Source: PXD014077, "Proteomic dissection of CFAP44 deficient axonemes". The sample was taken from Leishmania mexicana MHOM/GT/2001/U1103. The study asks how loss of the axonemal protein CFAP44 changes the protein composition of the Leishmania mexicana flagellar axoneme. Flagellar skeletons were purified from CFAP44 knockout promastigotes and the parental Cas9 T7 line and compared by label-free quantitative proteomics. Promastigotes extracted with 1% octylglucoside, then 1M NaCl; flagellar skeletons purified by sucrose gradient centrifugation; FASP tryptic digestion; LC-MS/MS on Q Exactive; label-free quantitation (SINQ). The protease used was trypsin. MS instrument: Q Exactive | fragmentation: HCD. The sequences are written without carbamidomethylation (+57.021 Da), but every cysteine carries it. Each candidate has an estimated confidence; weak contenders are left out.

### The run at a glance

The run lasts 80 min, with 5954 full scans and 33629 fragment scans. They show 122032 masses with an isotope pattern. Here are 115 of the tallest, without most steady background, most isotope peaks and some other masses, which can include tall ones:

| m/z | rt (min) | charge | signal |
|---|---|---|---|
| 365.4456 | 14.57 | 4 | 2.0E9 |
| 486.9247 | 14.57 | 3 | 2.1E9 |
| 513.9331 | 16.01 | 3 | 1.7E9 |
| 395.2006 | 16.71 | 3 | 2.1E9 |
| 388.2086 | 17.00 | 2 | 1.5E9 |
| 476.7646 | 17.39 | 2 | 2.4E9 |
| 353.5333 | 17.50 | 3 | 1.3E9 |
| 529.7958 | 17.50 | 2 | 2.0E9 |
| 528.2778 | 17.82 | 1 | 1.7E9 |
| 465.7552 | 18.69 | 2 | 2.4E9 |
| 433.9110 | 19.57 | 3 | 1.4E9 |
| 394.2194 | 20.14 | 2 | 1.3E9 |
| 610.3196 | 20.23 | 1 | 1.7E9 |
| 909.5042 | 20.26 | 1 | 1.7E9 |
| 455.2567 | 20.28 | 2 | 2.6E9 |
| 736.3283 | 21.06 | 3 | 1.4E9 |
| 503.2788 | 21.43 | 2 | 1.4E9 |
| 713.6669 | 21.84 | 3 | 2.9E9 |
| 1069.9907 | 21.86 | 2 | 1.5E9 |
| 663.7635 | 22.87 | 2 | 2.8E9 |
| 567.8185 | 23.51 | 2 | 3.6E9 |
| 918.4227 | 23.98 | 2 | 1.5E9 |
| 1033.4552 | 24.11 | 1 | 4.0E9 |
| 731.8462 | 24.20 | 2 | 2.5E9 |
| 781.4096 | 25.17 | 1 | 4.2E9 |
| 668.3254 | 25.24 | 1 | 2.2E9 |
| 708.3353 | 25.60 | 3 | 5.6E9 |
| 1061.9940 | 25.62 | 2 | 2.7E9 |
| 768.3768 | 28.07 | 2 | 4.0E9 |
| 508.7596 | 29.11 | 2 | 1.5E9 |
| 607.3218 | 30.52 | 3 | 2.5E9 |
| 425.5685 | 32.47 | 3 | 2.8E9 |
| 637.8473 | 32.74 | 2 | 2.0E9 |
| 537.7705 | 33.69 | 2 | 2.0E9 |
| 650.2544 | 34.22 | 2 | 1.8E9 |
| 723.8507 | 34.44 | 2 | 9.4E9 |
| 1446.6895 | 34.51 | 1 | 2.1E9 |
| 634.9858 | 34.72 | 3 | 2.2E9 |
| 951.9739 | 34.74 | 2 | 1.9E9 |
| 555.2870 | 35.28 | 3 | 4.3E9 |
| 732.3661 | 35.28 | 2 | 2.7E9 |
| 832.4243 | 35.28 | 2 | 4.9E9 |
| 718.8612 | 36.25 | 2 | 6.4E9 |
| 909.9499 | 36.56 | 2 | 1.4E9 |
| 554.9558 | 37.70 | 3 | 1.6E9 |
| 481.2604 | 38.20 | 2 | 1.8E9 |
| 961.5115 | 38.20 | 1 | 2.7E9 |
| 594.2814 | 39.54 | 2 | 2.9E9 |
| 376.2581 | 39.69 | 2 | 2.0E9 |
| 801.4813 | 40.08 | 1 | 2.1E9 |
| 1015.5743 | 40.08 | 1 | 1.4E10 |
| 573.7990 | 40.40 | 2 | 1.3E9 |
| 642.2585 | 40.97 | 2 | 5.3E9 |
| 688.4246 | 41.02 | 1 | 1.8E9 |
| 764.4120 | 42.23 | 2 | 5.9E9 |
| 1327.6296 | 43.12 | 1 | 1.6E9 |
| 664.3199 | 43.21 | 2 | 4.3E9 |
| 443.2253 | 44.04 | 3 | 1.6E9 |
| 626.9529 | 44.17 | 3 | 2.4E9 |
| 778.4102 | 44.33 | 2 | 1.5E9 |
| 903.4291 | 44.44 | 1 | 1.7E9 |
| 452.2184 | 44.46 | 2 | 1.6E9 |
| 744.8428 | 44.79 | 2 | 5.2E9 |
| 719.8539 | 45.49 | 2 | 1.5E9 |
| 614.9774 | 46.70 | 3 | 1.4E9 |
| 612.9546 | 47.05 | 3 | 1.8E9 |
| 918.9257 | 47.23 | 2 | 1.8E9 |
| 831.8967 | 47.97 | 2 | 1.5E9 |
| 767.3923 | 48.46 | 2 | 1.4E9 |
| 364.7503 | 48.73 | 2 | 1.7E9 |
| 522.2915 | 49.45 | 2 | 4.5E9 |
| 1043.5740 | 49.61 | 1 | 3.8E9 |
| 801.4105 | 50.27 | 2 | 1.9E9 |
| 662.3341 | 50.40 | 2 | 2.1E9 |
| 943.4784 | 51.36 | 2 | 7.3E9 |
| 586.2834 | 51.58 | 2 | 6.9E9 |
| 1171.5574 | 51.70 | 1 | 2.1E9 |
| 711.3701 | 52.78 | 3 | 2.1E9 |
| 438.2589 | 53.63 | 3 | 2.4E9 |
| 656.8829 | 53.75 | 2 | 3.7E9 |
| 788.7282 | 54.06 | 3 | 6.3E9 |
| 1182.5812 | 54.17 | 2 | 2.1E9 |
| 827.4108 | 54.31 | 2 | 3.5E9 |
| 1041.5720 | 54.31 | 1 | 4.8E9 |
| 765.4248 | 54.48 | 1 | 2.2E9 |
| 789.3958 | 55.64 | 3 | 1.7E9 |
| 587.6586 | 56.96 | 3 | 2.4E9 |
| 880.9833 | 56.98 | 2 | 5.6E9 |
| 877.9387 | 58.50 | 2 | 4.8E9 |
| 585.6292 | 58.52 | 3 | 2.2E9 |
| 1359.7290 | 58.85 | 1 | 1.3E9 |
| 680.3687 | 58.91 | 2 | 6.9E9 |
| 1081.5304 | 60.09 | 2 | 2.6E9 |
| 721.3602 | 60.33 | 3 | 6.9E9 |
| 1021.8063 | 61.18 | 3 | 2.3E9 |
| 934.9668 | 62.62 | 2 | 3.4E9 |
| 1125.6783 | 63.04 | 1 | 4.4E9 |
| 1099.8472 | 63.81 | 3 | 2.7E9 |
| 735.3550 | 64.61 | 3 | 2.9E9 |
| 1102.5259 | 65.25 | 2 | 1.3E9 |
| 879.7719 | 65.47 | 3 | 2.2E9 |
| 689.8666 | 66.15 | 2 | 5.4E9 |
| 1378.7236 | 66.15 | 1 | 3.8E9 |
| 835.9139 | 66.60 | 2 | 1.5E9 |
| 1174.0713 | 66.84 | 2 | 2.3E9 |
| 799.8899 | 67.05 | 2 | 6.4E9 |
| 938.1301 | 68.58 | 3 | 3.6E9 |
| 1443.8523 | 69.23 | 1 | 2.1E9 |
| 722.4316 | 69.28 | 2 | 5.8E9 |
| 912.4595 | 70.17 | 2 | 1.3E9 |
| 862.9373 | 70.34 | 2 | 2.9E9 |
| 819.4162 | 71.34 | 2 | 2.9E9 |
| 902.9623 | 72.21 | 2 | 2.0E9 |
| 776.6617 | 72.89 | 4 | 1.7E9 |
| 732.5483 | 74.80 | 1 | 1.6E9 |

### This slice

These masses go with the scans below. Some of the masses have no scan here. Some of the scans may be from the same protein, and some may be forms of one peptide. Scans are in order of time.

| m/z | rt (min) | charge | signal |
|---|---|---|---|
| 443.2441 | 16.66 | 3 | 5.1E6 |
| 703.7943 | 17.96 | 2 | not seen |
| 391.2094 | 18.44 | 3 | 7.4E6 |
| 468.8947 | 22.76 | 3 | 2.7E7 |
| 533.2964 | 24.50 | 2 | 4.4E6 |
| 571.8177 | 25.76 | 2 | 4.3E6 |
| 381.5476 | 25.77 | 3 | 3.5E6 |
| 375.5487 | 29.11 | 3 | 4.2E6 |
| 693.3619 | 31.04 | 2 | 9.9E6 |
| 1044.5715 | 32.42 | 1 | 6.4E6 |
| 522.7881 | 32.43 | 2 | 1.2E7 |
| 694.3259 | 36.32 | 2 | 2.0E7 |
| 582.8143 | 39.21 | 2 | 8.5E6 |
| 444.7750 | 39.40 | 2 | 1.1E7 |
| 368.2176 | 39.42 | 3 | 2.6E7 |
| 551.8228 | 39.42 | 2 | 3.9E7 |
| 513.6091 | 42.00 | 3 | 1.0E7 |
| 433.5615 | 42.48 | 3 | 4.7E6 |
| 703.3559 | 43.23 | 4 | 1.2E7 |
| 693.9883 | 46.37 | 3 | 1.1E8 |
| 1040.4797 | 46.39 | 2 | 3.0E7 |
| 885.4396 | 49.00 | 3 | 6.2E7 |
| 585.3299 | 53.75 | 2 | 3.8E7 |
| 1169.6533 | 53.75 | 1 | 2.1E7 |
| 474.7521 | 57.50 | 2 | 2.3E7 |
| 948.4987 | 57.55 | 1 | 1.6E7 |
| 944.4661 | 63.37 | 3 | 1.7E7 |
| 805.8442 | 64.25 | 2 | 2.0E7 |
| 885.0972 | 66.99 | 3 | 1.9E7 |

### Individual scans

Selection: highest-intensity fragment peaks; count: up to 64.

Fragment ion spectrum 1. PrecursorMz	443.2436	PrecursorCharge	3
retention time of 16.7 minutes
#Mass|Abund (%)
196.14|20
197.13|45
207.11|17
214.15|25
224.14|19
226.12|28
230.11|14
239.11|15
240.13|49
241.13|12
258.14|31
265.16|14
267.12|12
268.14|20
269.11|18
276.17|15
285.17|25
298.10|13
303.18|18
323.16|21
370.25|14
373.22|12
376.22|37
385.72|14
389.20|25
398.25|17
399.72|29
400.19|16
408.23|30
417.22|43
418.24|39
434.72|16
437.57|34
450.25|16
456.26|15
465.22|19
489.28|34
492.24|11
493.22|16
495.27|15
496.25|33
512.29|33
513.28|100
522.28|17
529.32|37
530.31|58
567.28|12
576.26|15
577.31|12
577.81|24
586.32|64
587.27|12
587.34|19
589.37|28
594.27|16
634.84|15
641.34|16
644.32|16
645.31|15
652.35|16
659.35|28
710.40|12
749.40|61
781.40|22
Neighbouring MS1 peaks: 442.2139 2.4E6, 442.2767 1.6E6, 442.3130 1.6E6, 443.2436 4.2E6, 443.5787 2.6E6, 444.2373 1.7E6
Best candidate: RQLDRELNQR (99%)
Protein: Uncharacterized protein (LMXM_21_1110, E9AV95)
Annotation:
303.18  y2
417.22  y3
530.31  y4
659.35  y5
408.23  y6++
522.28  y8++
285.17  b2
398.25  b3
513.28  b4
399.72  b6++
456.26  b7++
577.31  b9++
400.19  y3-NH3
512.29  y4-H2O
641.34  y5-H2O
577.81  y9-NH3++
268.14  b2-NH3
495.27  b4-H2O
496.25  b4-NH3
652.35  b5-NH3
781.40  b6-NH3
370.25  a3
437.57  p-NH3+++

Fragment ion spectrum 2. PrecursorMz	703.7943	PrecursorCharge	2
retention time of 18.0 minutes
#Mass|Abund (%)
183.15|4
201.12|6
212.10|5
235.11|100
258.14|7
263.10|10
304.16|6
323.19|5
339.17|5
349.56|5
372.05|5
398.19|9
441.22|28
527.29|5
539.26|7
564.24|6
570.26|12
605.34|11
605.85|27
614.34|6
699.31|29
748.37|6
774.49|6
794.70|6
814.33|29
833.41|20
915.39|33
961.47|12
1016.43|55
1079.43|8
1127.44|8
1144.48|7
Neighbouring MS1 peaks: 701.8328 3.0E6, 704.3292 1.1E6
Best candidate: DFQTTDEEHER (99%)
Protein: Uncharacterized protein (LMXM_15_0680, E9AQ66)
Annotation:
304.16  y2
441.22  y3
570.26  y4
699.31  y5
814.33  y6
915.39  y7
1016.43  y8
1144.48  y9
263.10  b2
564.24  y9-NH3++
235.11  a2

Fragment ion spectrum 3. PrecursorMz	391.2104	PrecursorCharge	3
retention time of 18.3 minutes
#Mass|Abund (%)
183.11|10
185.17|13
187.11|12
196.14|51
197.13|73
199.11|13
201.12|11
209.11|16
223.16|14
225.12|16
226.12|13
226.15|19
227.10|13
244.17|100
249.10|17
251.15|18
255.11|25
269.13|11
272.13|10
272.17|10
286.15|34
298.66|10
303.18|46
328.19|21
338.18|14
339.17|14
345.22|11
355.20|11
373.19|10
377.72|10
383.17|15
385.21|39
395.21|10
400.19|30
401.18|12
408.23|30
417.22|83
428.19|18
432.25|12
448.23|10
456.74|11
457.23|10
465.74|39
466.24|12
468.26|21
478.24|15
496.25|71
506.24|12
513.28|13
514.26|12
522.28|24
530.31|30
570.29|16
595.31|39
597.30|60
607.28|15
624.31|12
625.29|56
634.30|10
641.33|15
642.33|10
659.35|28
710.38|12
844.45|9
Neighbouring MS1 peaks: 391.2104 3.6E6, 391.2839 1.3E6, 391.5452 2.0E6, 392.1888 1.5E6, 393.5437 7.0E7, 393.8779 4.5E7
Compared with scan 1, this peptide measures about 156.10 Da lighter. The peaks in common include scan 1's y2, y3, y4, y5, y6++ and y8++.
Best candidate: QLDRELNQR (99%)
Protein: Uncharacterized protein (LMXM_21_1110, E9AV95)
Annotation:
303.18  y2
417.22  y3
530.31  y4
659.35  y5
408.23  y6++
465.74  y7++
522.28  y8++
513.28  b4
286.15  y2-NH3
400.19  y3-NH3
641.33  y5-H2O
456.74  y7-H2O++
457.23  y7-NH3++
225.12  b2-NH3
339.17  b3-H2O
496.25  b4-NH3
624.31  b5-H2O
625.29  b5-NH3
385.21  p-H2O+++
272.13  internal DR
514.26  internal LDRE

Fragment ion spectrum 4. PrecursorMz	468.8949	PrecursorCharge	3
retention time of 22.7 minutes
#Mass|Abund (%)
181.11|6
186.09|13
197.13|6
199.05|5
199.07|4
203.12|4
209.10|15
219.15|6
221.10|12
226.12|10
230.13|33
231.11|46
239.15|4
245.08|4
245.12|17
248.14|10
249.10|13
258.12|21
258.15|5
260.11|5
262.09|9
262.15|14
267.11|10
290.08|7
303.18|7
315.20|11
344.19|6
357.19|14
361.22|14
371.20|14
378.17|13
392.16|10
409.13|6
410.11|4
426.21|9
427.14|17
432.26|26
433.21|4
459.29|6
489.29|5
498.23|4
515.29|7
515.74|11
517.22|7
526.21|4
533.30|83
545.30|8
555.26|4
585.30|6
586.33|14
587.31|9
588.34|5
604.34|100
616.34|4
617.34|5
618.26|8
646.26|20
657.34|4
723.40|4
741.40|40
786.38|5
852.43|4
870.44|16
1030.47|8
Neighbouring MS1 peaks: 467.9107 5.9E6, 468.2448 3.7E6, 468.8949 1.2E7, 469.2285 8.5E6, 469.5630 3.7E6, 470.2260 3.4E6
Best candidate: QFVCEHATAVSR (99%)
Protein: EF-hand domain-containing protein (LMXM_36_2400, E9AT17)
Annotation:
262.15  y2
361.22  y3
533.30  y5
604.34  y6
741.40  y7
371.20  y7++
870.44  y8
1030.47  y9
515.74  y9++
245.12  y2-NH3
344.19  y3-NH3
515.29  y5-H2O
586.33  y6-H2O
587.31  y6-NH3
852.43  y8-H2O
258.12  b2-H2O
357.19  b3-H2O
517.22  b4-H2O
646.26  b5-H2O
392.16  b6-H2O++
248.14  a2
181.11  internal HA-CO
209.10  internal HA
249.10  internal EH-H2O
258.15  internal AVS
260.11  internal VC
262.09  internal CE-CO
267.11  internal EH
290.08  internal CE
409.13  internal CEH-H2O
427.14  internal CEH
526.21  internal VCEH

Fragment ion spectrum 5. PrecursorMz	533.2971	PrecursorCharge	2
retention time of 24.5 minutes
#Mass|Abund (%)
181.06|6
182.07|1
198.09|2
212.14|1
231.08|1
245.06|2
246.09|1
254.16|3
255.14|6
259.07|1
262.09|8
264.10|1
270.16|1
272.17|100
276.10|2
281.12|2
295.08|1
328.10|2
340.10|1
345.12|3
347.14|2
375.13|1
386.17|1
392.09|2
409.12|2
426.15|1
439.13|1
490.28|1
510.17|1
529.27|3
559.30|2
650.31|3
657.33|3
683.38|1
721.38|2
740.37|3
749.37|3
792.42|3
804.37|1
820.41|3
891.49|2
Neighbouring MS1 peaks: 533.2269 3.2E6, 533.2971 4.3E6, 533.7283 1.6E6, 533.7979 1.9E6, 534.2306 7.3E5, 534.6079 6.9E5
Best candidate: RVAYCVAVK (90%)
Protein: Uncharacterized protein (LMXM_21_1110, E9AV95)
Annotation:
490.28  b4
650.31  b5
749.37  b6
820.41  b7
559.30  y5-NH3
721.38  a6
792.42  a7

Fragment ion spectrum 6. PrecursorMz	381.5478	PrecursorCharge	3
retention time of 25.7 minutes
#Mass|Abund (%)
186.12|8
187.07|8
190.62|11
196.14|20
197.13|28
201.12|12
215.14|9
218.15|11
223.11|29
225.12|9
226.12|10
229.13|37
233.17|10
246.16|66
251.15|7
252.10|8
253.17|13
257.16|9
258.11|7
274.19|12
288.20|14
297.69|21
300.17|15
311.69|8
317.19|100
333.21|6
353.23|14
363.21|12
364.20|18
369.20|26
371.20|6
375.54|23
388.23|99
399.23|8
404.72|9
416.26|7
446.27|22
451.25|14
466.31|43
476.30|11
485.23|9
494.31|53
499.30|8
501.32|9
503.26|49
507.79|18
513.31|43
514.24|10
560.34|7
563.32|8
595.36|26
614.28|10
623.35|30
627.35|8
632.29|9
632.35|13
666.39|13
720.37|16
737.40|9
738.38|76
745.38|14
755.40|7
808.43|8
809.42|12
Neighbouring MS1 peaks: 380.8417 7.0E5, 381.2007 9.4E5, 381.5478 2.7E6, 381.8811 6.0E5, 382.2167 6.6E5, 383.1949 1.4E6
Best candidate: QLRLEDAAAR (99%)
Protein: Uncharacterized protein (LMXM_21_1110, E9AV95)
Annotation:
246.16  y2
317.19  y3
388.23  y4
503.26  y5
632.29  y6
745.38  y7
451.25  y8++
507.79  y9++
755.40  b6
229.13  y2-NH3
300.17  y3-NH3
371.20  y4-NH3
614.28  y6-H2O
225.12  b2-NH3
190.62  b3-H2O++
494.31  b4-NH3
623.35  b5-NH3
311.69  b5-H2O++
737.40  b6-H2O
738.38  b6-NH3
369.20  b6-H2O++
808.43  b7-H2O
809.42  b7-NH3
404.72  b7-H2O++
375.54  p-H2O+++
187.07  internal DA
258.11  internal DAA
399.23  internal RLE

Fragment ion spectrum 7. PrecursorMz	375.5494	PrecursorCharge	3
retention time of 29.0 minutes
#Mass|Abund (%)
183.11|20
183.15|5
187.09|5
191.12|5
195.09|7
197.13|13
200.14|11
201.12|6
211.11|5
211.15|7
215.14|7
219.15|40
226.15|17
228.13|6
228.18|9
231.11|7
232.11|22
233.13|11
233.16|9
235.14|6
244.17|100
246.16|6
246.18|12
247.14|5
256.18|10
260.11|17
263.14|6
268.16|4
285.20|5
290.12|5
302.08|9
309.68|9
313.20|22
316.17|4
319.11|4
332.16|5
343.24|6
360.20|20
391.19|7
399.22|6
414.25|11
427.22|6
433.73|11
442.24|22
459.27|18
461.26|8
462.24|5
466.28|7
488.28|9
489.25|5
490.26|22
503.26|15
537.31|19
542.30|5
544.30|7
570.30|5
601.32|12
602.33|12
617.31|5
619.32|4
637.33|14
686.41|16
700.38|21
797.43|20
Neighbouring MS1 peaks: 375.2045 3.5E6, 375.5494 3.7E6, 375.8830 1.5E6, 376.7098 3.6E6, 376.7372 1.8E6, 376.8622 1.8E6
Best candidate: VQVPYAYKR selected as M+1 (85%); or none of these (15%)
Annotation:
466.28  y3
537.31  y4
700.38  y5
797.43  y6
399.22  y6++
228.13  b2
285.20  y2-H2O
211.11  b2-NH3
570.30  b5-NH3
200.14  a2

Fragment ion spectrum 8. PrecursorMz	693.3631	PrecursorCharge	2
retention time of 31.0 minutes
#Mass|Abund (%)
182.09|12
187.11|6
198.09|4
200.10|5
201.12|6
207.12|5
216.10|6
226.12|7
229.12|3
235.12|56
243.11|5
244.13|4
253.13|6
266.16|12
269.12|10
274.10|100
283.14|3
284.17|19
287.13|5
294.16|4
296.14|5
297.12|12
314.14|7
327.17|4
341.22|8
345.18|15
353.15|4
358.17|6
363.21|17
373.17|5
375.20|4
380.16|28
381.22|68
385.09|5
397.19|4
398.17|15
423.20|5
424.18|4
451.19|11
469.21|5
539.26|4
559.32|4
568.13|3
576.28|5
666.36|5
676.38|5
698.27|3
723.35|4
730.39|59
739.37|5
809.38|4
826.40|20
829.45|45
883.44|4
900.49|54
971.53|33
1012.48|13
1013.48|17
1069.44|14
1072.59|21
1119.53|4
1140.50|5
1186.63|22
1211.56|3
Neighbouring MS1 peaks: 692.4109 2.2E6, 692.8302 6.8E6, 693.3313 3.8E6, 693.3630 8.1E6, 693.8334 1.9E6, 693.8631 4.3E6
Best candidate: QANTAAVGNALAER (99%)
Protein: Uncharacterized protein (LMXM_21_1110, E9AV95)
Annotation:
375.20  y3
559.32  y5
730.39  y7
829.45  y8
900.49  y9
971.53  y10
1072.59  y11
1186.63  y12
200.10  b2
314.14  b3
287.13  y2-NH3
358.17  y3-NH3
182.09  b2-H2O
296.14  b3-H2O
297.12  b3-NH3
397.19  b4-H2O
398.17  b4-NH3
469.21  b5-NH3
539.26  b6-H2O
809.38  b9-H2O
226.12  internal TAA-H2O
243.11  internal GNA
244.13  internal TAA
Likely interfering peptide: TGDVWSGSVDPHK, charge 2, m/z 692.83; its peaks: b3 274.10, y2 284.17, b4 373.17, y3 381.22, y7 739.37, y8 826.40, y9 1012.48

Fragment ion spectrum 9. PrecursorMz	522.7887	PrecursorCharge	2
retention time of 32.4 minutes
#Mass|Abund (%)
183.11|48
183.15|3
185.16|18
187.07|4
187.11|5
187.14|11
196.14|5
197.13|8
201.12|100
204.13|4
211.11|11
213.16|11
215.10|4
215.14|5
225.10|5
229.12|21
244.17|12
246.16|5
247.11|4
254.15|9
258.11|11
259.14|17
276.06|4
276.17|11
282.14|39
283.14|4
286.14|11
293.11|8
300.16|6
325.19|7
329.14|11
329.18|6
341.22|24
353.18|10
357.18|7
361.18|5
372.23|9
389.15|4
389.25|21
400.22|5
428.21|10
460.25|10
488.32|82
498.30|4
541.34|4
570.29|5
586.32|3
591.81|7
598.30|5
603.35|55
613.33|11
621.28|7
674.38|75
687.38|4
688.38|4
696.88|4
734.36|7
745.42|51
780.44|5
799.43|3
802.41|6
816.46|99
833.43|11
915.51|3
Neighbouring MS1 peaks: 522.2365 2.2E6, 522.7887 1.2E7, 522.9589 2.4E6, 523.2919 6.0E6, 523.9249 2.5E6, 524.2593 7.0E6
Best candidate: EVAAADVITR (99%)
Protein: Uncharacterized protein (LMXM_21_1110, E9AV95)
Annotation:
276.17  y2
389.25  y3
488.32  y4
603.35  y5
674.38  y6
745.42  y7
816.46  y8
229.12  b2
300.16  b3
259.14  y2-NH3
372.23  y3-NH3
586.32  y5-NH3
329.18  y6-NH3++
799.43  y8-NH3
400.22  y8-NH3++
211.11  b2-H2O
282.14  b3-H2O
353.18  b4-H2O
201.12  a2
185.16  internal VI-CO
187.07  internal AD
187.11  internal DV-CO
187.14  internal IT-CO
197.13  internal IT-H2O
213.16  internal VI
215.10  internal DV
215.14  internal IT
258.11  internal AAD
286.14  internal ADV
329.14  internal AAAD
357.18  internal AADV

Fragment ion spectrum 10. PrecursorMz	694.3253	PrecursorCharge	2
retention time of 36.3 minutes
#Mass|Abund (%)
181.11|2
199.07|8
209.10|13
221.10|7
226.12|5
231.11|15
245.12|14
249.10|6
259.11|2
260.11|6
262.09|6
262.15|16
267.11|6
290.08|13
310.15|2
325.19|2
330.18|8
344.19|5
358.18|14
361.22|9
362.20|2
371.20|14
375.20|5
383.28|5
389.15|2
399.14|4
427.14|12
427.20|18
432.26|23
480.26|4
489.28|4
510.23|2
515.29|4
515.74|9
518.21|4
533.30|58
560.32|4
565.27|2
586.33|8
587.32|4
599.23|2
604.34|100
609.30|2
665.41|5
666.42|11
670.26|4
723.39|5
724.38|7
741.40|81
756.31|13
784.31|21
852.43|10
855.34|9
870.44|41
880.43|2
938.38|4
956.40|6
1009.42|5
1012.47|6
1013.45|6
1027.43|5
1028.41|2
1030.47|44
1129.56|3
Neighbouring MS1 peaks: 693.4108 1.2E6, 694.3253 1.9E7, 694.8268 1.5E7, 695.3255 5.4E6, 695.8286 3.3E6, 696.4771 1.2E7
Against scan 4, the neutral mass is about 17.03 Da lighter. The peaks in common include that scan's y3, y5, y6, y7, y7++, y8, y9 and y9++.
Best candidate: (-17.03)-QFVCEHATAVSR (99%)
Protein: EF-hand domain-containing protein (LMXM_36_2400, E9AT17)
Annotation:
262.15  y2
361.22  y3
432.26  y4
533.30  y5
604.34  y6
741.40  y7
371.20  y7++
870.44  y8
1030.47  y9
515.74  y9++
565.27  y10++
259.11  b2
358.18  b3
518.21  b4
784.31  b6
855.34  b7
956.40  b8
1027.43  b9
245.12  y2-NH3
344.19  y3-NH3
515.29  y5-H2O
586.33  y6-H2O
587.32  y6-NH3
723.39  y7-H2O
724.38  y7-NH3
362.20  y7-H2O++
852.43  y8-H2O
1012.47  y9-H2O
1013.45  y9-NH3
938.38  b8-H2O
1009.42  b9-H2O
231.11  a2
330.18  a3
756.31  a6
181.11  internal HA-CO
209.10  internal HA
249.10  internal EH-H2O
260.11  internal VC
262.09  internal CE-CO
267.11  internal EH
290.08  internal CE
310.15  internal HAT
389.15  internal VCE
427.14  internal CEH

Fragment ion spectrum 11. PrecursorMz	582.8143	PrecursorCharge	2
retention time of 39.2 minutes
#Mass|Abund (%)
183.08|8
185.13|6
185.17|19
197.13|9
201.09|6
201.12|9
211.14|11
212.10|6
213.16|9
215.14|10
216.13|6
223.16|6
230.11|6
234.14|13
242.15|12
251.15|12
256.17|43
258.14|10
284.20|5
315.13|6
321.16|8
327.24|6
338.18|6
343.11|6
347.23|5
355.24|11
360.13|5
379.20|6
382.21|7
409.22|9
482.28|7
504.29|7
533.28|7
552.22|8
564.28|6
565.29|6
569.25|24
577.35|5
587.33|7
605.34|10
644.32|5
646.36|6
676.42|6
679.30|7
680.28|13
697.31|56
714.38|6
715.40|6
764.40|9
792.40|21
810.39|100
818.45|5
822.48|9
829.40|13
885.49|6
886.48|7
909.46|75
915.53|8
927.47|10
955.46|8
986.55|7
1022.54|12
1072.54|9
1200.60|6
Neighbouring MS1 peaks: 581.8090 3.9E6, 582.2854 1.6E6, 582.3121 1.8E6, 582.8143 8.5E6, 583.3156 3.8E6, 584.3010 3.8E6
Best candidate: AAIVIQCAYR (99%)
Protein: Uncharacterized protein (LMXM_21_1110, E9AV95)
Annotation:
338.18  y2
409.22  y3
569.25  y4
697.31  y5
810.39  y6
909.46  y7
1022.54  y8
256.17  b3
355.24  b4
321.16  y2-NH3
552.22  y4-NH3
680.28  y5-NH3
327.24  a4
185.13  internal AI
185.17  internal IV-CO
213.16  internal IV
242.15  internal IQ
284.20  internal AIV
360.13  internal QCA

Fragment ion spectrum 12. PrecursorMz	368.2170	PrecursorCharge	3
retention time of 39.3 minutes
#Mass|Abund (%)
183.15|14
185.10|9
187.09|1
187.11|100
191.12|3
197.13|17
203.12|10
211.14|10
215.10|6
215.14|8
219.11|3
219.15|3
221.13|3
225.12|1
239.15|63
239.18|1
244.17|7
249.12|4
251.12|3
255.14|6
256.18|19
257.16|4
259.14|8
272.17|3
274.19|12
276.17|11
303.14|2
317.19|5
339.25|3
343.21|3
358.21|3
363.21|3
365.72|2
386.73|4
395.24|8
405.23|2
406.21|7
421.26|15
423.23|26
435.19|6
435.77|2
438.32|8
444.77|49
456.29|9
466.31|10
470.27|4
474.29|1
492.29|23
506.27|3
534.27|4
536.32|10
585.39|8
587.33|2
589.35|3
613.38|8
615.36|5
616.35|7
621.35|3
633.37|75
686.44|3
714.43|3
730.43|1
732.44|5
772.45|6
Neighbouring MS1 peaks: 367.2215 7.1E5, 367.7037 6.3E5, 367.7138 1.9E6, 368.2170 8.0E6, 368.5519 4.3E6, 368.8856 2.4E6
Best candidate: DVVRPIFTR (99%)
Protein: EF-hand domain-containing protein (LMXM_36_2400, E9AT17)
Annotation:
276.17  y2
423.23  y3
536.32  y4
633.37  y5
317.19  y5++
395.24  y6++
444.77  y7++
215.10  b2
470.27  b4
259.14  y2-NH3
405.23  y3-H2O
406.21  y3-NH3
203.12  y3-H2O++
615.36  y5-H2O
616.35  y5-NH3
772.45  y6-NH3
386.73  y6-NH3++
435.77  y7-H2O++
187.11  a2
183.15  internal PI-CO
211.14  internal PI
221.13  internal FT-CO
249.12  internal FT
256.18  internal VR
358.21  internal PIF
466.31  internal VRPI

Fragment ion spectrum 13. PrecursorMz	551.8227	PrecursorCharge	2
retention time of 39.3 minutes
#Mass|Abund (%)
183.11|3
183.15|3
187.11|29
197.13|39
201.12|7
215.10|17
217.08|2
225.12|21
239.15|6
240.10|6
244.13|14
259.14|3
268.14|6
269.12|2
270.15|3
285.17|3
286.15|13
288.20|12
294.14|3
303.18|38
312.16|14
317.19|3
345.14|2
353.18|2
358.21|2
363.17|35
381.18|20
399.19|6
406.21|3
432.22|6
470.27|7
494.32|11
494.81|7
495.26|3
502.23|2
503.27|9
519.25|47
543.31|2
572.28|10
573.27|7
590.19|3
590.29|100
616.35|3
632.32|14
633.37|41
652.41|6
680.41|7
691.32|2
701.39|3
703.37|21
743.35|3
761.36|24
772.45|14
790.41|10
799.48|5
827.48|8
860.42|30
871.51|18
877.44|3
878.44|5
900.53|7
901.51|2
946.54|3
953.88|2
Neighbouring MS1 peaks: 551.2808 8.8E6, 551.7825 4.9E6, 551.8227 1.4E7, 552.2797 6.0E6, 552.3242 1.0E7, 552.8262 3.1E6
Same neutral mass as scan 12, at another charge and at about the same time. The peaks in common include scan 12's b2, b4, y5 and y5++.
Best candidate: DVVRPIFTR (95%)
Protein: EF-hand domain-containing protein (LMXM_36_2400, E9AT17)
Annotation:
633.37  y5
317.19  y5++
494.32  y8++
215.10  b2
470.27  b4
680.41  b6
827.48  b7
259.14  y2-NH3
406.21  y3-NH3
616.35  y5-NH3
772.45  y6-NH3
871.51  y7-NH3
187.11  a2
799.48  a7
543.31  p-NH3++
358.21  internal PIF
Likely interfering peptide: SGVVEEWAAR, charge 2, m/z 552.28; its peaks: b3 244.13, y4 503.27, y5 632.32, y6 761.36, y7 860.42

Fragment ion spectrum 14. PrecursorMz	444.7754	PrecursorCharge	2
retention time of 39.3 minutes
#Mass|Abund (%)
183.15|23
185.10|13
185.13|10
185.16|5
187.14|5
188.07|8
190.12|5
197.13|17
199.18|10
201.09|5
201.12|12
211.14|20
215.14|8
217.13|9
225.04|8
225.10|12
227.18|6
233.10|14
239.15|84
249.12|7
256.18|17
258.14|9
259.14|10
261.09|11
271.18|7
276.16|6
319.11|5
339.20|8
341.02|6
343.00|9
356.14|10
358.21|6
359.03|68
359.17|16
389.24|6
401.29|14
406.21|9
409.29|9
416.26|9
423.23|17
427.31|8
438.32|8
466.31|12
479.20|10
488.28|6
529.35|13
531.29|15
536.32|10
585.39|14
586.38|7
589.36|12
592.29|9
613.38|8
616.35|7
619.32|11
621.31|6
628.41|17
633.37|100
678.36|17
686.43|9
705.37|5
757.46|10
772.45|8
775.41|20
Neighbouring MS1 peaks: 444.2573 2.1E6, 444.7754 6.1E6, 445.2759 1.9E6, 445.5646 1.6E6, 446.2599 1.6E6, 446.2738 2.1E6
Relative to scan 12, this peptide measures about 214.09 Da lighter. The two peak together, so the shorter may have broken off the longer in the ion source. Shared peaks include scan 12's y2, y3, y4 and y5. Moved by the same mass: that scan's b4 to 256.18 (b2 here).
Best candidate: VRPIFTR (95%)
Protein: EF-hand domain-containing protein (LMXM_36_2400, E9AT17)
Annotation:
276.16  y2
423.23  y3
536.32  y4
633.37  y5
256.18  b2
466.31  b4
613.38  b5
259.14  y2-NH3
406.21  y3-NH3
616.35  y5-NH3
772.45  y6-NH3
239.15  b2-NH3
438.32  a4
585.39  a5
358.21  internal PIF

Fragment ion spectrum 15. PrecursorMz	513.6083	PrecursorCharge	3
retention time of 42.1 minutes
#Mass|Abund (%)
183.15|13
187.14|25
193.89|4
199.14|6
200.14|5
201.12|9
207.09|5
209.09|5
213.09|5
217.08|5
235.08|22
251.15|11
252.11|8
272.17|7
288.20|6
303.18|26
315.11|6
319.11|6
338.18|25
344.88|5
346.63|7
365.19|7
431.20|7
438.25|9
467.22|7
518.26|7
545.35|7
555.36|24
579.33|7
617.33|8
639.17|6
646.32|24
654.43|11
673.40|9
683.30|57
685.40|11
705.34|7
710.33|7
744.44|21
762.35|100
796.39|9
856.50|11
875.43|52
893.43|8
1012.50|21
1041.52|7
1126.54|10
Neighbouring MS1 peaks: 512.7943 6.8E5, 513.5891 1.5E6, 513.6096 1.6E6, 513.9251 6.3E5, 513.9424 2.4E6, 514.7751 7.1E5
Best candidate: VVTLNHLGCLEQR (99%)
Protein: Uncharacterized protein (LMXM_21_1110, E9AV95)
Annotation:
303.18  y2
762.35  y6
875.43  y7
1012.50  y8
1126.54  y9
199.14  b2
365.19  internal LNH

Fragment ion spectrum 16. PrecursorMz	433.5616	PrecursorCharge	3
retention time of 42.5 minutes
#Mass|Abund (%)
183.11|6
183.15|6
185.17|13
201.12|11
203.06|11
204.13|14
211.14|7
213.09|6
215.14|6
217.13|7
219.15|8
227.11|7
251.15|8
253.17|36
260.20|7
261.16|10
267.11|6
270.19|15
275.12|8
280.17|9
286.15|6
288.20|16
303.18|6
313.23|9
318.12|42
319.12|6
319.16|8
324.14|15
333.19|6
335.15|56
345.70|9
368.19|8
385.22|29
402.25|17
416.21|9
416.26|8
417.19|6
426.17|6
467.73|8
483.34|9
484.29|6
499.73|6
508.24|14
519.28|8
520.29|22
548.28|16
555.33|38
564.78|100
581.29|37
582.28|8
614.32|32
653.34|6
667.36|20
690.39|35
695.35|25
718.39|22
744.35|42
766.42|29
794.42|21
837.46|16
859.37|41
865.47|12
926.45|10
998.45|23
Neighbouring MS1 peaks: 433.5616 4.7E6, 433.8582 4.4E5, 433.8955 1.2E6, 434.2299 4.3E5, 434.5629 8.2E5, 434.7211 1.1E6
Best candidate: AVIRDYFVCR (99%)
Protein: Uncharacterized protein (LMXM_15_0680, E9AQ66)
Annotation:
335.15  y2
581.29  y4
744.35  y5
859.37  y6
508.24  y7++
564.78  y8++
614.32  y9++
555.33  b5
718.39  b6
318.12  y2-NH3
417.19  y3-NH3
998.45  y7-NH3
499.73  y7-NH3++
690.39  a6
270.19  internal IR
385.22  internal IRD
426.17  internal DYF
484.29  internal VIRD
548.28  internal IRDY

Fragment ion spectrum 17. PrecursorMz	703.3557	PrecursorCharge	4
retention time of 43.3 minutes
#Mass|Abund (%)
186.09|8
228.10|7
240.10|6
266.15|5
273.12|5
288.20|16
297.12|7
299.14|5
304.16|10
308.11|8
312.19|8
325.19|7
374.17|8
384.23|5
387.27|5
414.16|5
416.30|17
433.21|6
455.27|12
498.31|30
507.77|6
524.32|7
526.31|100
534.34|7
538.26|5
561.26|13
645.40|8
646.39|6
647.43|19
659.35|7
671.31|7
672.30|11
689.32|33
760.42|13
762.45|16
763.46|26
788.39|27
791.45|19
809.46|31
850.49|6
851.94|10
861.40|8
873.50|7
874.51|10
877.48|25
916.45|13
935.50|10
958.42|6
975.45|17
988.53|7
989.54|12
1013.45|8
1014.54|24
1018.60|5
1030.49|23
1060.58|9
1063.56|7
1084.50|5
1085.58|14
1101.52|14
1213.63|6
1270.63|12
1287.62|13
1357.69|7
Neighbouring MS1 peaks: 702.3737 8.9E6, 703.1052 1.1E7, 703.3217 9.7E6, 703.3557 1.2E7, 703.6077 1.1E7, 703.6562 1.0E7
Best candidate: RQVAAPPASGQQSSSSGGAAHDDLFVLR selected as M+1 (98%)
Protein: EF-hand domain-containing protein (LMXM_36_2400, E9AT17)
Annotation:
288.20  y2
387.27  y3
534.34  y4
647.43  y5
762.45  y6
877.48  y7
1014.54  y8
507.77  y8++
1085.58  y9
1213.63  y11
1357.69  y13
384.23  b3
455.27  b4
526.31  b5
312.19  b6++
791.45  b8
935.50  b10
1063.56  b11
498.31  a5
763.46  a8
186.09  internal GGA
266.15  internal APP
273.12  internal SGQ
538.26  internal PPASGQ

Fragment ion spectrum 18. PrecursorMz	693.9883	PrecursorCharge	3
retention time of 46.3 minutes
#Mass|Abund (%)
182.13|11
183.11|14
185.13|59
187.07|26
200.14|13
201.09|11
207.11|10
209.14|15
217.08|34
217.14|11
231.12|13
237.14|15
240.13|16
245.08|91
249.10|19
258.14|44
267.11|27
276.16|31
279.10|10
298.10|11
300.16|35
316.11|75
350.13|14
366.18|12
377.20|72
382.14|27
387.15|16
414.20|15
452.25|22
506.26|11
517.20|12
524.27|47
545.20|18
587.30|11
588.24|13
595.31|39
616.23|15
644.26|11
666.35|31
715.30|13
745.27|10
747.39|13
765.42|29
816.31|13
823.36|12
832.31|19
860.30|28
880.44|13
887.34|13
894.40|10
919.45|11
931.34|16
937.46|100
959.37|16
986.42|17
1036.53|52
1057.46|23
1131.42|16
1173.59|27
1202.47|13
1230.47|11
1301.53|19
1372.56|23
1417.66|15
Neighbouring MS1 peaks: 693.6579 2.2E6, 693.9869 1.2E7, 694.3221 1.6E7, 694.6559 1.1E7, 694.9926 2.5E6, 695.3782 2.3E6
Best candidate: LADEAYDEHVGDVAAFTEK (99%)
Protein: EF-hand domain-containing protein (LMXM_36_2400, E9AT17)
Annotation:
276.16  y2
377.20  y3
524.27  y4
595.31  y5
666.35  y6
765.42  y7
880.44  y8
937.46  y9
1036.53  y10
1173.59  y11
587.30  y11++
1417.66  y13
185.13  b2
300.16  b3
258.14  y2-H2O
506.26  y4-H2O
919.45  y9-H2O
187.07  internal AD
201.09  internal EA
209.14  internal HV-CO
217.08  internal DE-CO
237.14  internal HV
245.08  internal DE
249.10  internal EH-H2O
267.11  internal EH
279.10  internal YD
298.10  internal ADE-H2O
316.11  internal ADE
350.13  internal AYD
366.18  internal EHV
382.14  internal DEH
387.15  internal ADEA
545.20  internal YDEH

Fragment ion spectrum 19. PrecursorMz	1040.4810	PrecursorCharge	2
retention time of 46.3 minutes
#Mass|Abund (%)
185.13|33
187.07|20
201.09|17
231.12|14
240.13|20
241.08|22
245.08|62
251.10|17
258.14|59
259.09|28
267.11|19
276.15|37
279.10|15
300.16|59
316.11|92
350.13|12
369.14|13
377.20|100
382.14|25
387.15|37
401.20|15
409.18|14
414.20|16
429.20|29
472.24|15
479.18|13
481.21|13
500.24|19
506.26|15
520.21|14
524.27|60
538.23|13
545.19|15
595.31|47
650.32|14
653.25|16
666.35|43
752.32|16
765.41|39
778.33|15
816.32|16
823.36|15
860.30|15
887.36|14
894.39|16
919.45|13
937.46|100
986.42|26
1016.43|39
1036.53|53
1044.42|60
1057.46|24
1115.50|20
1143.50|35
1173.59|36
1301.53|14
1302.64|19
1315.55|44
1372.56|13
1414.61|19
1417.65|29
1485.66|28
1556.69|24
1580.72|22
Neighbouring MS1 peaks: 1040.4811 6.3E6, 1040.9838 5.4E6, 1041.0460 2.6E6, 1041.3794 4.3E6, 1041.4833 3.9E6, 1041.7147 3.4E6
Same neutral mass as scan 18, at another charge and at about the same time. Recurring here: that scan's y4, y5, y6, y7, y9, y10, y11 and y13.
Best candidate: LADEAYDEHVGDVAAFTEK (99%)
Protein: EF-hand domain-containing protein (LMXM_36_2400, E9AT17)
Annotation:
276.15  y2
377.20  y3
524.27  y4
595.31  y5
666.35  y6
765.41  y7
937.46  y9
1036.53  y10
1173.59  y11
1302.64  y12
1417.65  y13
1580.72  y14
185.13  b2
300.16  b3
429.20  b4
500.24  b5
778.33  b7
1044.42  b9
1143.50  b10
1315.55  b12
1414.61  b13
1485.66  b14
1556.69  b15
258.14  y2-H2O
506.26  y4-H2O
919.45  y9-H2O
401.20  a4
472.24  a5
1016.43  a9
1115.50  a10
187.07  internal AD
201.09  internal EA
245.08  internal DE
251.10  internal YD-CO
267.11  internal EH
279.10  internal YD
316.11  internal ADE
350.13  internal AYD
382.14  internal DEH
387.15  internal ADEA
409.18  internal HVGD
479.18  internal DEAY
481.21  internal DEHV

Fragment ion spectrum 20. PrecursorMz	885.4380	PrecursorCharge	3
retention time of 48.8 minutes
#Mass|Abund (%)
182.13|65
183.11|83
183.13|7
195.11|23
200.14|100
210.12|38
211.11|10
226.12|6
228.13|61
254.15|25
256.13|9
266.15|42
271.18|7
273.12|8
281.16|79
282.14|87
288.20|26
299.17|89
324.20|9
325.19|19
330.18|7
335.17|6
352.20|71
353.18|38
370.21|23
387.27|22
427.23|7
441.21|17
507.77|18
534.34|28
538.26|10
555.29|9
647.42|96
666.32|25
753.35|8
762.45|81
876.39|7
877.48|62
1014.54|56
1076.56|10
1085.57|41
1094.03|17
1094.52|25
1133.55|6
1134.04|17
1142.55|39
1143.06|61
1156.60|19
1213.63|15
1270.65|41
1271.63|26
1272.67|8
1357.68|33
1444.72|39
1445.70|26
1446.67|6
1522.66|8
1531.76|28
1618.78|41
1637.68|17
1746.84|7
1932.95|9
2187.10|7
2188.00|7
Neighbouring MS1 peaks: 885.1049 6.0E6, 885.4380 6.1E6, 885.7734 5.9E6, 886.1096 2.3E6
Best candidate: QVAAPPASGQQSSSSGGAAHDDLFVLR selected as M+1 (99%)
Protein: EF-hand domain-containing protein (LMXM_36_2400, E9AT17)
Annotation:
288.20  y2
387.27  y3
534.34  y4
647.42  y5
762.45  y6
877.48  y7
1014.54  y8
507.77  y8++
1085.57  y9
1156.60  y10
1213.63  y11
1270.65  y12
1357.68  y13
1444.72  y14
1531.76  y15
1618.78  y16
1746.84  y17
1094.03  y22++
1142.55  y23++
228.13  b2
299.17  b3
370.21  b4
1133.55  y23-H2O++
1134.04  y23-NH3++
210.12  b2-H2O
211.11  b2-NH3
281.16  b3-H2O
282.14  b3-NH3
352.20  b4-H2O
353.18  b4-NH3
200.14  a2
271.18  a3
195.11  internal PP
256.13  internal PAS
266.15  internal APP
273.12  internal SGQ
441.21  internal PASGQ
538.26  internal PPASGQ
1143.06  y23++ isotope

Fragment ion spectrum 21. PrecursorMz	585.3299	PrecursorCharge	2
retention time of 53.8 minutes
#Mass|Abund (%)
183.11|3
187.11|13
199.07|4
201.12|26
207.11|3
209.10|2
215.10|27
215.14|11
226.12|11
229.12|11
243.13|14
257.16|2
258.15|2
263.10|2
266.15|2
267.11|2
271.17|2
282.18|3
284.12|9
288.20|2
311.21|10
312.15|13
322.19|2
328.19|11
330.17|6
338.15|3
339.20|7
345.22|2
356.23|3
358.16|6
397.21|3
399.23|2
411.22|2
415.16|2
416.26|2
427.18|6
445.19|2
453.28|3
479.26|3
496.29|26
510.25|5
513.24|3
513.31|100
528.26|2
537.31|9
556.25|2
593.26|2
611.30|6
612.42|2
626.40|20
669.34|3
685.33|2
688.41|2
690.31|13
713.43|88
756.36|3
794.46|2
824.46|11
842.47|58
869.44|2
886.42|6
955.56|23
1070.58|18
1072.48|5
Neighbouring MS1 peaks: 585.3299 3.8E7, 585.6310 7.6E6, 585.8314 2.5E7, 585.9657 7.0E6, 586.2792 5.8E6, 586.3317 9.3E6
Best candidate: VDLESLPAGLR (99%)
Protein: EF-hand domain-containing protein (LMXM_36_2400, E9AT17)
Annotation:
288.20  y2
345.22  y3
416.26  y4
513.31  y5
257.16  y5++
626.40  y6
713.43  y7
842.47  y8
955.56  y9
1070.58  y10
215.10  b2
271.17  y2-NH3
399.23  y4-NH3
496.29  y5-NH3
824.46  y8-H2O
187.11  a2
183.11  internal SL-H2O
201.12  internal SL
215.14  internal LE-CO
226.12  internal PAG
229.12  internal DL
243.13  internal LE
282.18  internal LPA
312.15  internal LES-H2O
330.17  internal LES
339.20  internal LPAG
358.16  internal DLE
Likely interfering peptide: VGEQFTGMFR, charge 2, m/z 586.28; its peaks: y2 322.19, y4 510.25, y5 611.30, y7 886.42, y9 1072.48

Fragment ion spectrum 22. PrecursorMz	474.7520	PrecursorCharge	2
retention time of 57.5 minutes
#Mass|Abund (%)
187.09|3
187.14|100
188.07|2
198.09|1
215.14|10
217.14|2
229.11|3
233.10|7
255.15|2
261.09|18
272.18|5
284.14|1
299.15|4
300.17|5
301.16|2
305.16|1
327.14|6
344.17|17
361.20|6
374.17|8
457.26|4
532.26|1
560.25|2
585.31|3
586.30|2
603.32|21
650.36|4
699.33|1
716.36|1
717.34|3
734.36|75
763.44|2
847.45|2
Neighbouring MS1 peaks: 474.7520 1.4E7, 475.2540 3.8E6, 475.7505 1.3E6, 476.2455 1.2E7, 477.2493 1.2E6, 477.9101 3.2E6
Best candidate: TIMELWR (99%)
Protein: EF-hand domain-containing protein (LMXM_36_2400, E9AT17)
Annotation:
361.20  y2
603.32  y4
734.36  y5
847.45  y6
215.14  b2
344.17  y2-NH3
457.26  y3-NH3
585.31  y4-H2O
586.30  y4-NH3
716.36  y5-H2O
717.34  y5-NH3
187.14  a2
233.10  internal ME-CO
261.09  internal ME
272.18  internal LW-CO
300.17  internal LW
374.17  internal IME
560.25  internal MELW

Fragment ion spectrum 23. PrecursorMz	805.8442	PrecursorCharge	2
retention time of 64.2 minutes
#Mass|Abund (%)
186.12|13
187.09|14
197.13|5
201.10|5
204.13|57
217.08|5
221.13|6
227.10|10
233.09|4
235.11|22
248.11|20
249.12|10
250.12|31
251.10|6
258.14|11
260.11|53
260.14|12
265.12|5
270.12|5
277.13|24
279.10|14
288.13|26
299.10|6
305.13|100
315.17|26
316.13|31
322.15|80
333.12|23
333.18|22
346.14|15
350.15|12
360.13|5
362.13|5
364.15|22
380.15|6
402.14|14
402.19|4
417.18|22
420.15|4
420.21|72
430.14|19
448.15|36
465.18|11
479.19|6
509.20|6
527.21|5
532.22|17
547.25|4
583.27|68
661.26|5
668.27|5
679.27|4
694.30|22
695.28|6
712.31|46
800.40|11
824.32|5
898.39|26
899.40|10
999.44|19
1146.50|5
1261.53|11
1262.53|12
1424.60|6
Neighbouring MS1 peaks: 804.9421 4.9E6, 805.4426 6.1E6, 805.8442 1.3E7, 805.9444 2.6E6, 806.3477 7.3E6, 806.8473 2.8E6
Best candidate: WYDFTWEYSEGK (99%)
Protein: EF-hand domain-containing protein (LMXM_36_2400, E9AT17)
Annotation:
204.13  y2
333.18  y3
420.21  y4
583.27  y5
712.31  y6
898.39  y7
999.44  y8
1146.50  y9
1261.53  y10
1424.60  y11
350.15  b2
465.18  b3
186.12  y2-H2O
315.17  y3-H2O
402.19  y4-H2O
694.30  y6-H2O
695.28  b5-H2O
322.15  a2
217.08  internal SE
221.13  internal FT-CO
233.09  internal YS-H2O
249.12  internal FT
251.10  internal YS
260.14  internal TW-CO
270.12  internal TW-H2O
279.10  internal YD
288.13  internal TW
316.13  internal WE
346.14  internal DFT-H2O
362.13  internal EYS-H2O
364.15  internal DFT
380.15  internal EYS
417.18  internal TWE
479.19  internal WEY
527.21  internal YDFT
1262.53  y10 isotope

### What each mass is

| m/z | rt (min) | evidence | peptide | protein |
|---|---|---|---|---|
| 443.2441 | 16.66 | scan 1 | RQLDRELNQR | Uncharacterized protein (E9AV95) |
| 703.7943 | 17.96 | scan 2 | DFQTTDEEHER | Uncharacterized protein (E9AQ66) |
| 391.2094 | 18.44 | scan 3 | QLDRELNQR | Uncharacterized protein (E9AV95) |
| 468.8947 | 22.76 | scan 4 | QFVCEHATAVSR | EF-hand domain-containing protein (E9AT17) |
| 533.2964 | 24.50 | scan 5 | RVAYCVAVK | Uncharacterized protein (E9AV95) |
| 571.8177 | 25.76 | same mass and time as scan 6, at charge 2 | QLRLEDAAAR | Uncharacterized protein (E9AV95) |
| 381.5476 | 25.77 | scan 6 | QLRLEDAAAR | Uncharacterized protein (E9AV95) |
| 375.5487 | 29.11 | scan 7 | VQVPYAYKR selected as M+1 | - |
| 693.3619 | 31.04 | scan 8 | QANTAAVGNALAER | Uncharacterized protein (E9AV95) |
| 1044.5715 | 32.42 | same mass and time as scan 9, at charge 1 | EVAAADVITR | Uncharacterized protein (E9AV95) |
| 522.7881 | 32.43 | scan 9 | EVAAADVITR | Uncharacterized protein (E9AV95) |
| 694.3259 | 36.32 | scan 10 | (-17.03)-QFVCEHATAVSR | EF-hand domain-containing protein (E9AT17) |
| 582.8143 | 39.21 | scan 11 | AAIVIQCAYR | Uncharacterized protein (E9AV95) |
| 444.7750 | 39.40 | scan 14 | VRPIFTR | EF-hand domain-containing protein (E9AT17) |
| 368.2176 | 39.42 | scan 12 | DVVRPIFTR | EF-hand domain-containing protein (E9AT17) |
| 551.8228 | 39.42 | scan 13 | DVVRPIFTR | EF-hand domain-containing protein (E9AT17) |
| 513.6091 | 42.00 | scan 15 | VVTLNHLGCLEQR | Uncharacterized protein (E9AV95) |
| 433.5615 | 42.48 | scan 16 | AVIRDYFVCR | Uncharacterized protein (E9AQ66) |
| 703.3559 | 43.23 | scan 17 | RQVAAPPASGQQSSSSGGAAHDDLFVLR selected as M+1 | EF-hand domain-containing protein (E9AT17) |
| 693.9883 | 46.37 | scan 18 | LADEAYDEHVGDVAAFTEK | EF-hand domain-containing protein (E9AT17) |
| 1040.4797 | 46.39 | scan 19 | LADEAYDEHVGDVAAFTEK | EF-hand domain-containing protein (E9AT17) |
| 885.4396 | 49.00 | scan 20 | QVAAPPASGQQSSSSGGAAHDDLFVLR selected as M+1 | EF-hand domain-containing protein (E9AT17) |
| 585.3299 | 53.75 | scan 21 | VDLESLPAGLR | EF-hand domain-containing protein (E9AT17) |
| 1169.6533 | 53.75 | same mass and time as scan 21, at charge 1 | VDLESLPAGLR | EF-hand domain-containing protein (E9AT17) |
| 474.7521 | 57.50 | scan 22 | TIMELWR | EF-hand domain-containing protein (E9AT17) |
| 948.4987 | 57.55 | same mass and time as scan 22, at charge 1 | TIMELWR | EF-hand domain-containing protein (E9AT17) |
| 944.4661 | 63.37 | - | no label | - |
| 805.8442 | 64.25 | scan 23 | WYDFTWEYSEGK | EF-hand domain-containing protein (E9AT17) |
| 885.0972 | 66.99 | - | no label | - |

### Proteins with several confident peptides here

- Scans 1, 3, 5, 6, 8, 9, 11 and 15: 8 peptides of Uncharacterized protein (LMXM_21_1110, E9AV95). These scans cover residues 76-89, 271-283, 1218-1226, 1259-1268, 1287-1296, 1379-1388 and 1553-1562 of its 1783 residues.
- Scans 2 and 16: 2 peptides of Uncharacterized protein (LMXM_15_0680, E9AQ66). These scans cover residues 47-57 and 120-129 of its 202 residues.
- Scans 4, 10, 12, 13, 14, 17, 18, 19, 20, 21, 22 and 23: 9 peptides of EF-hand domain-containing protein (LMXM_36_2400, E9AT17). These scans cover residues 83-108, 145-172, 176-184, 218-229 and 241-263 of its 338 residues.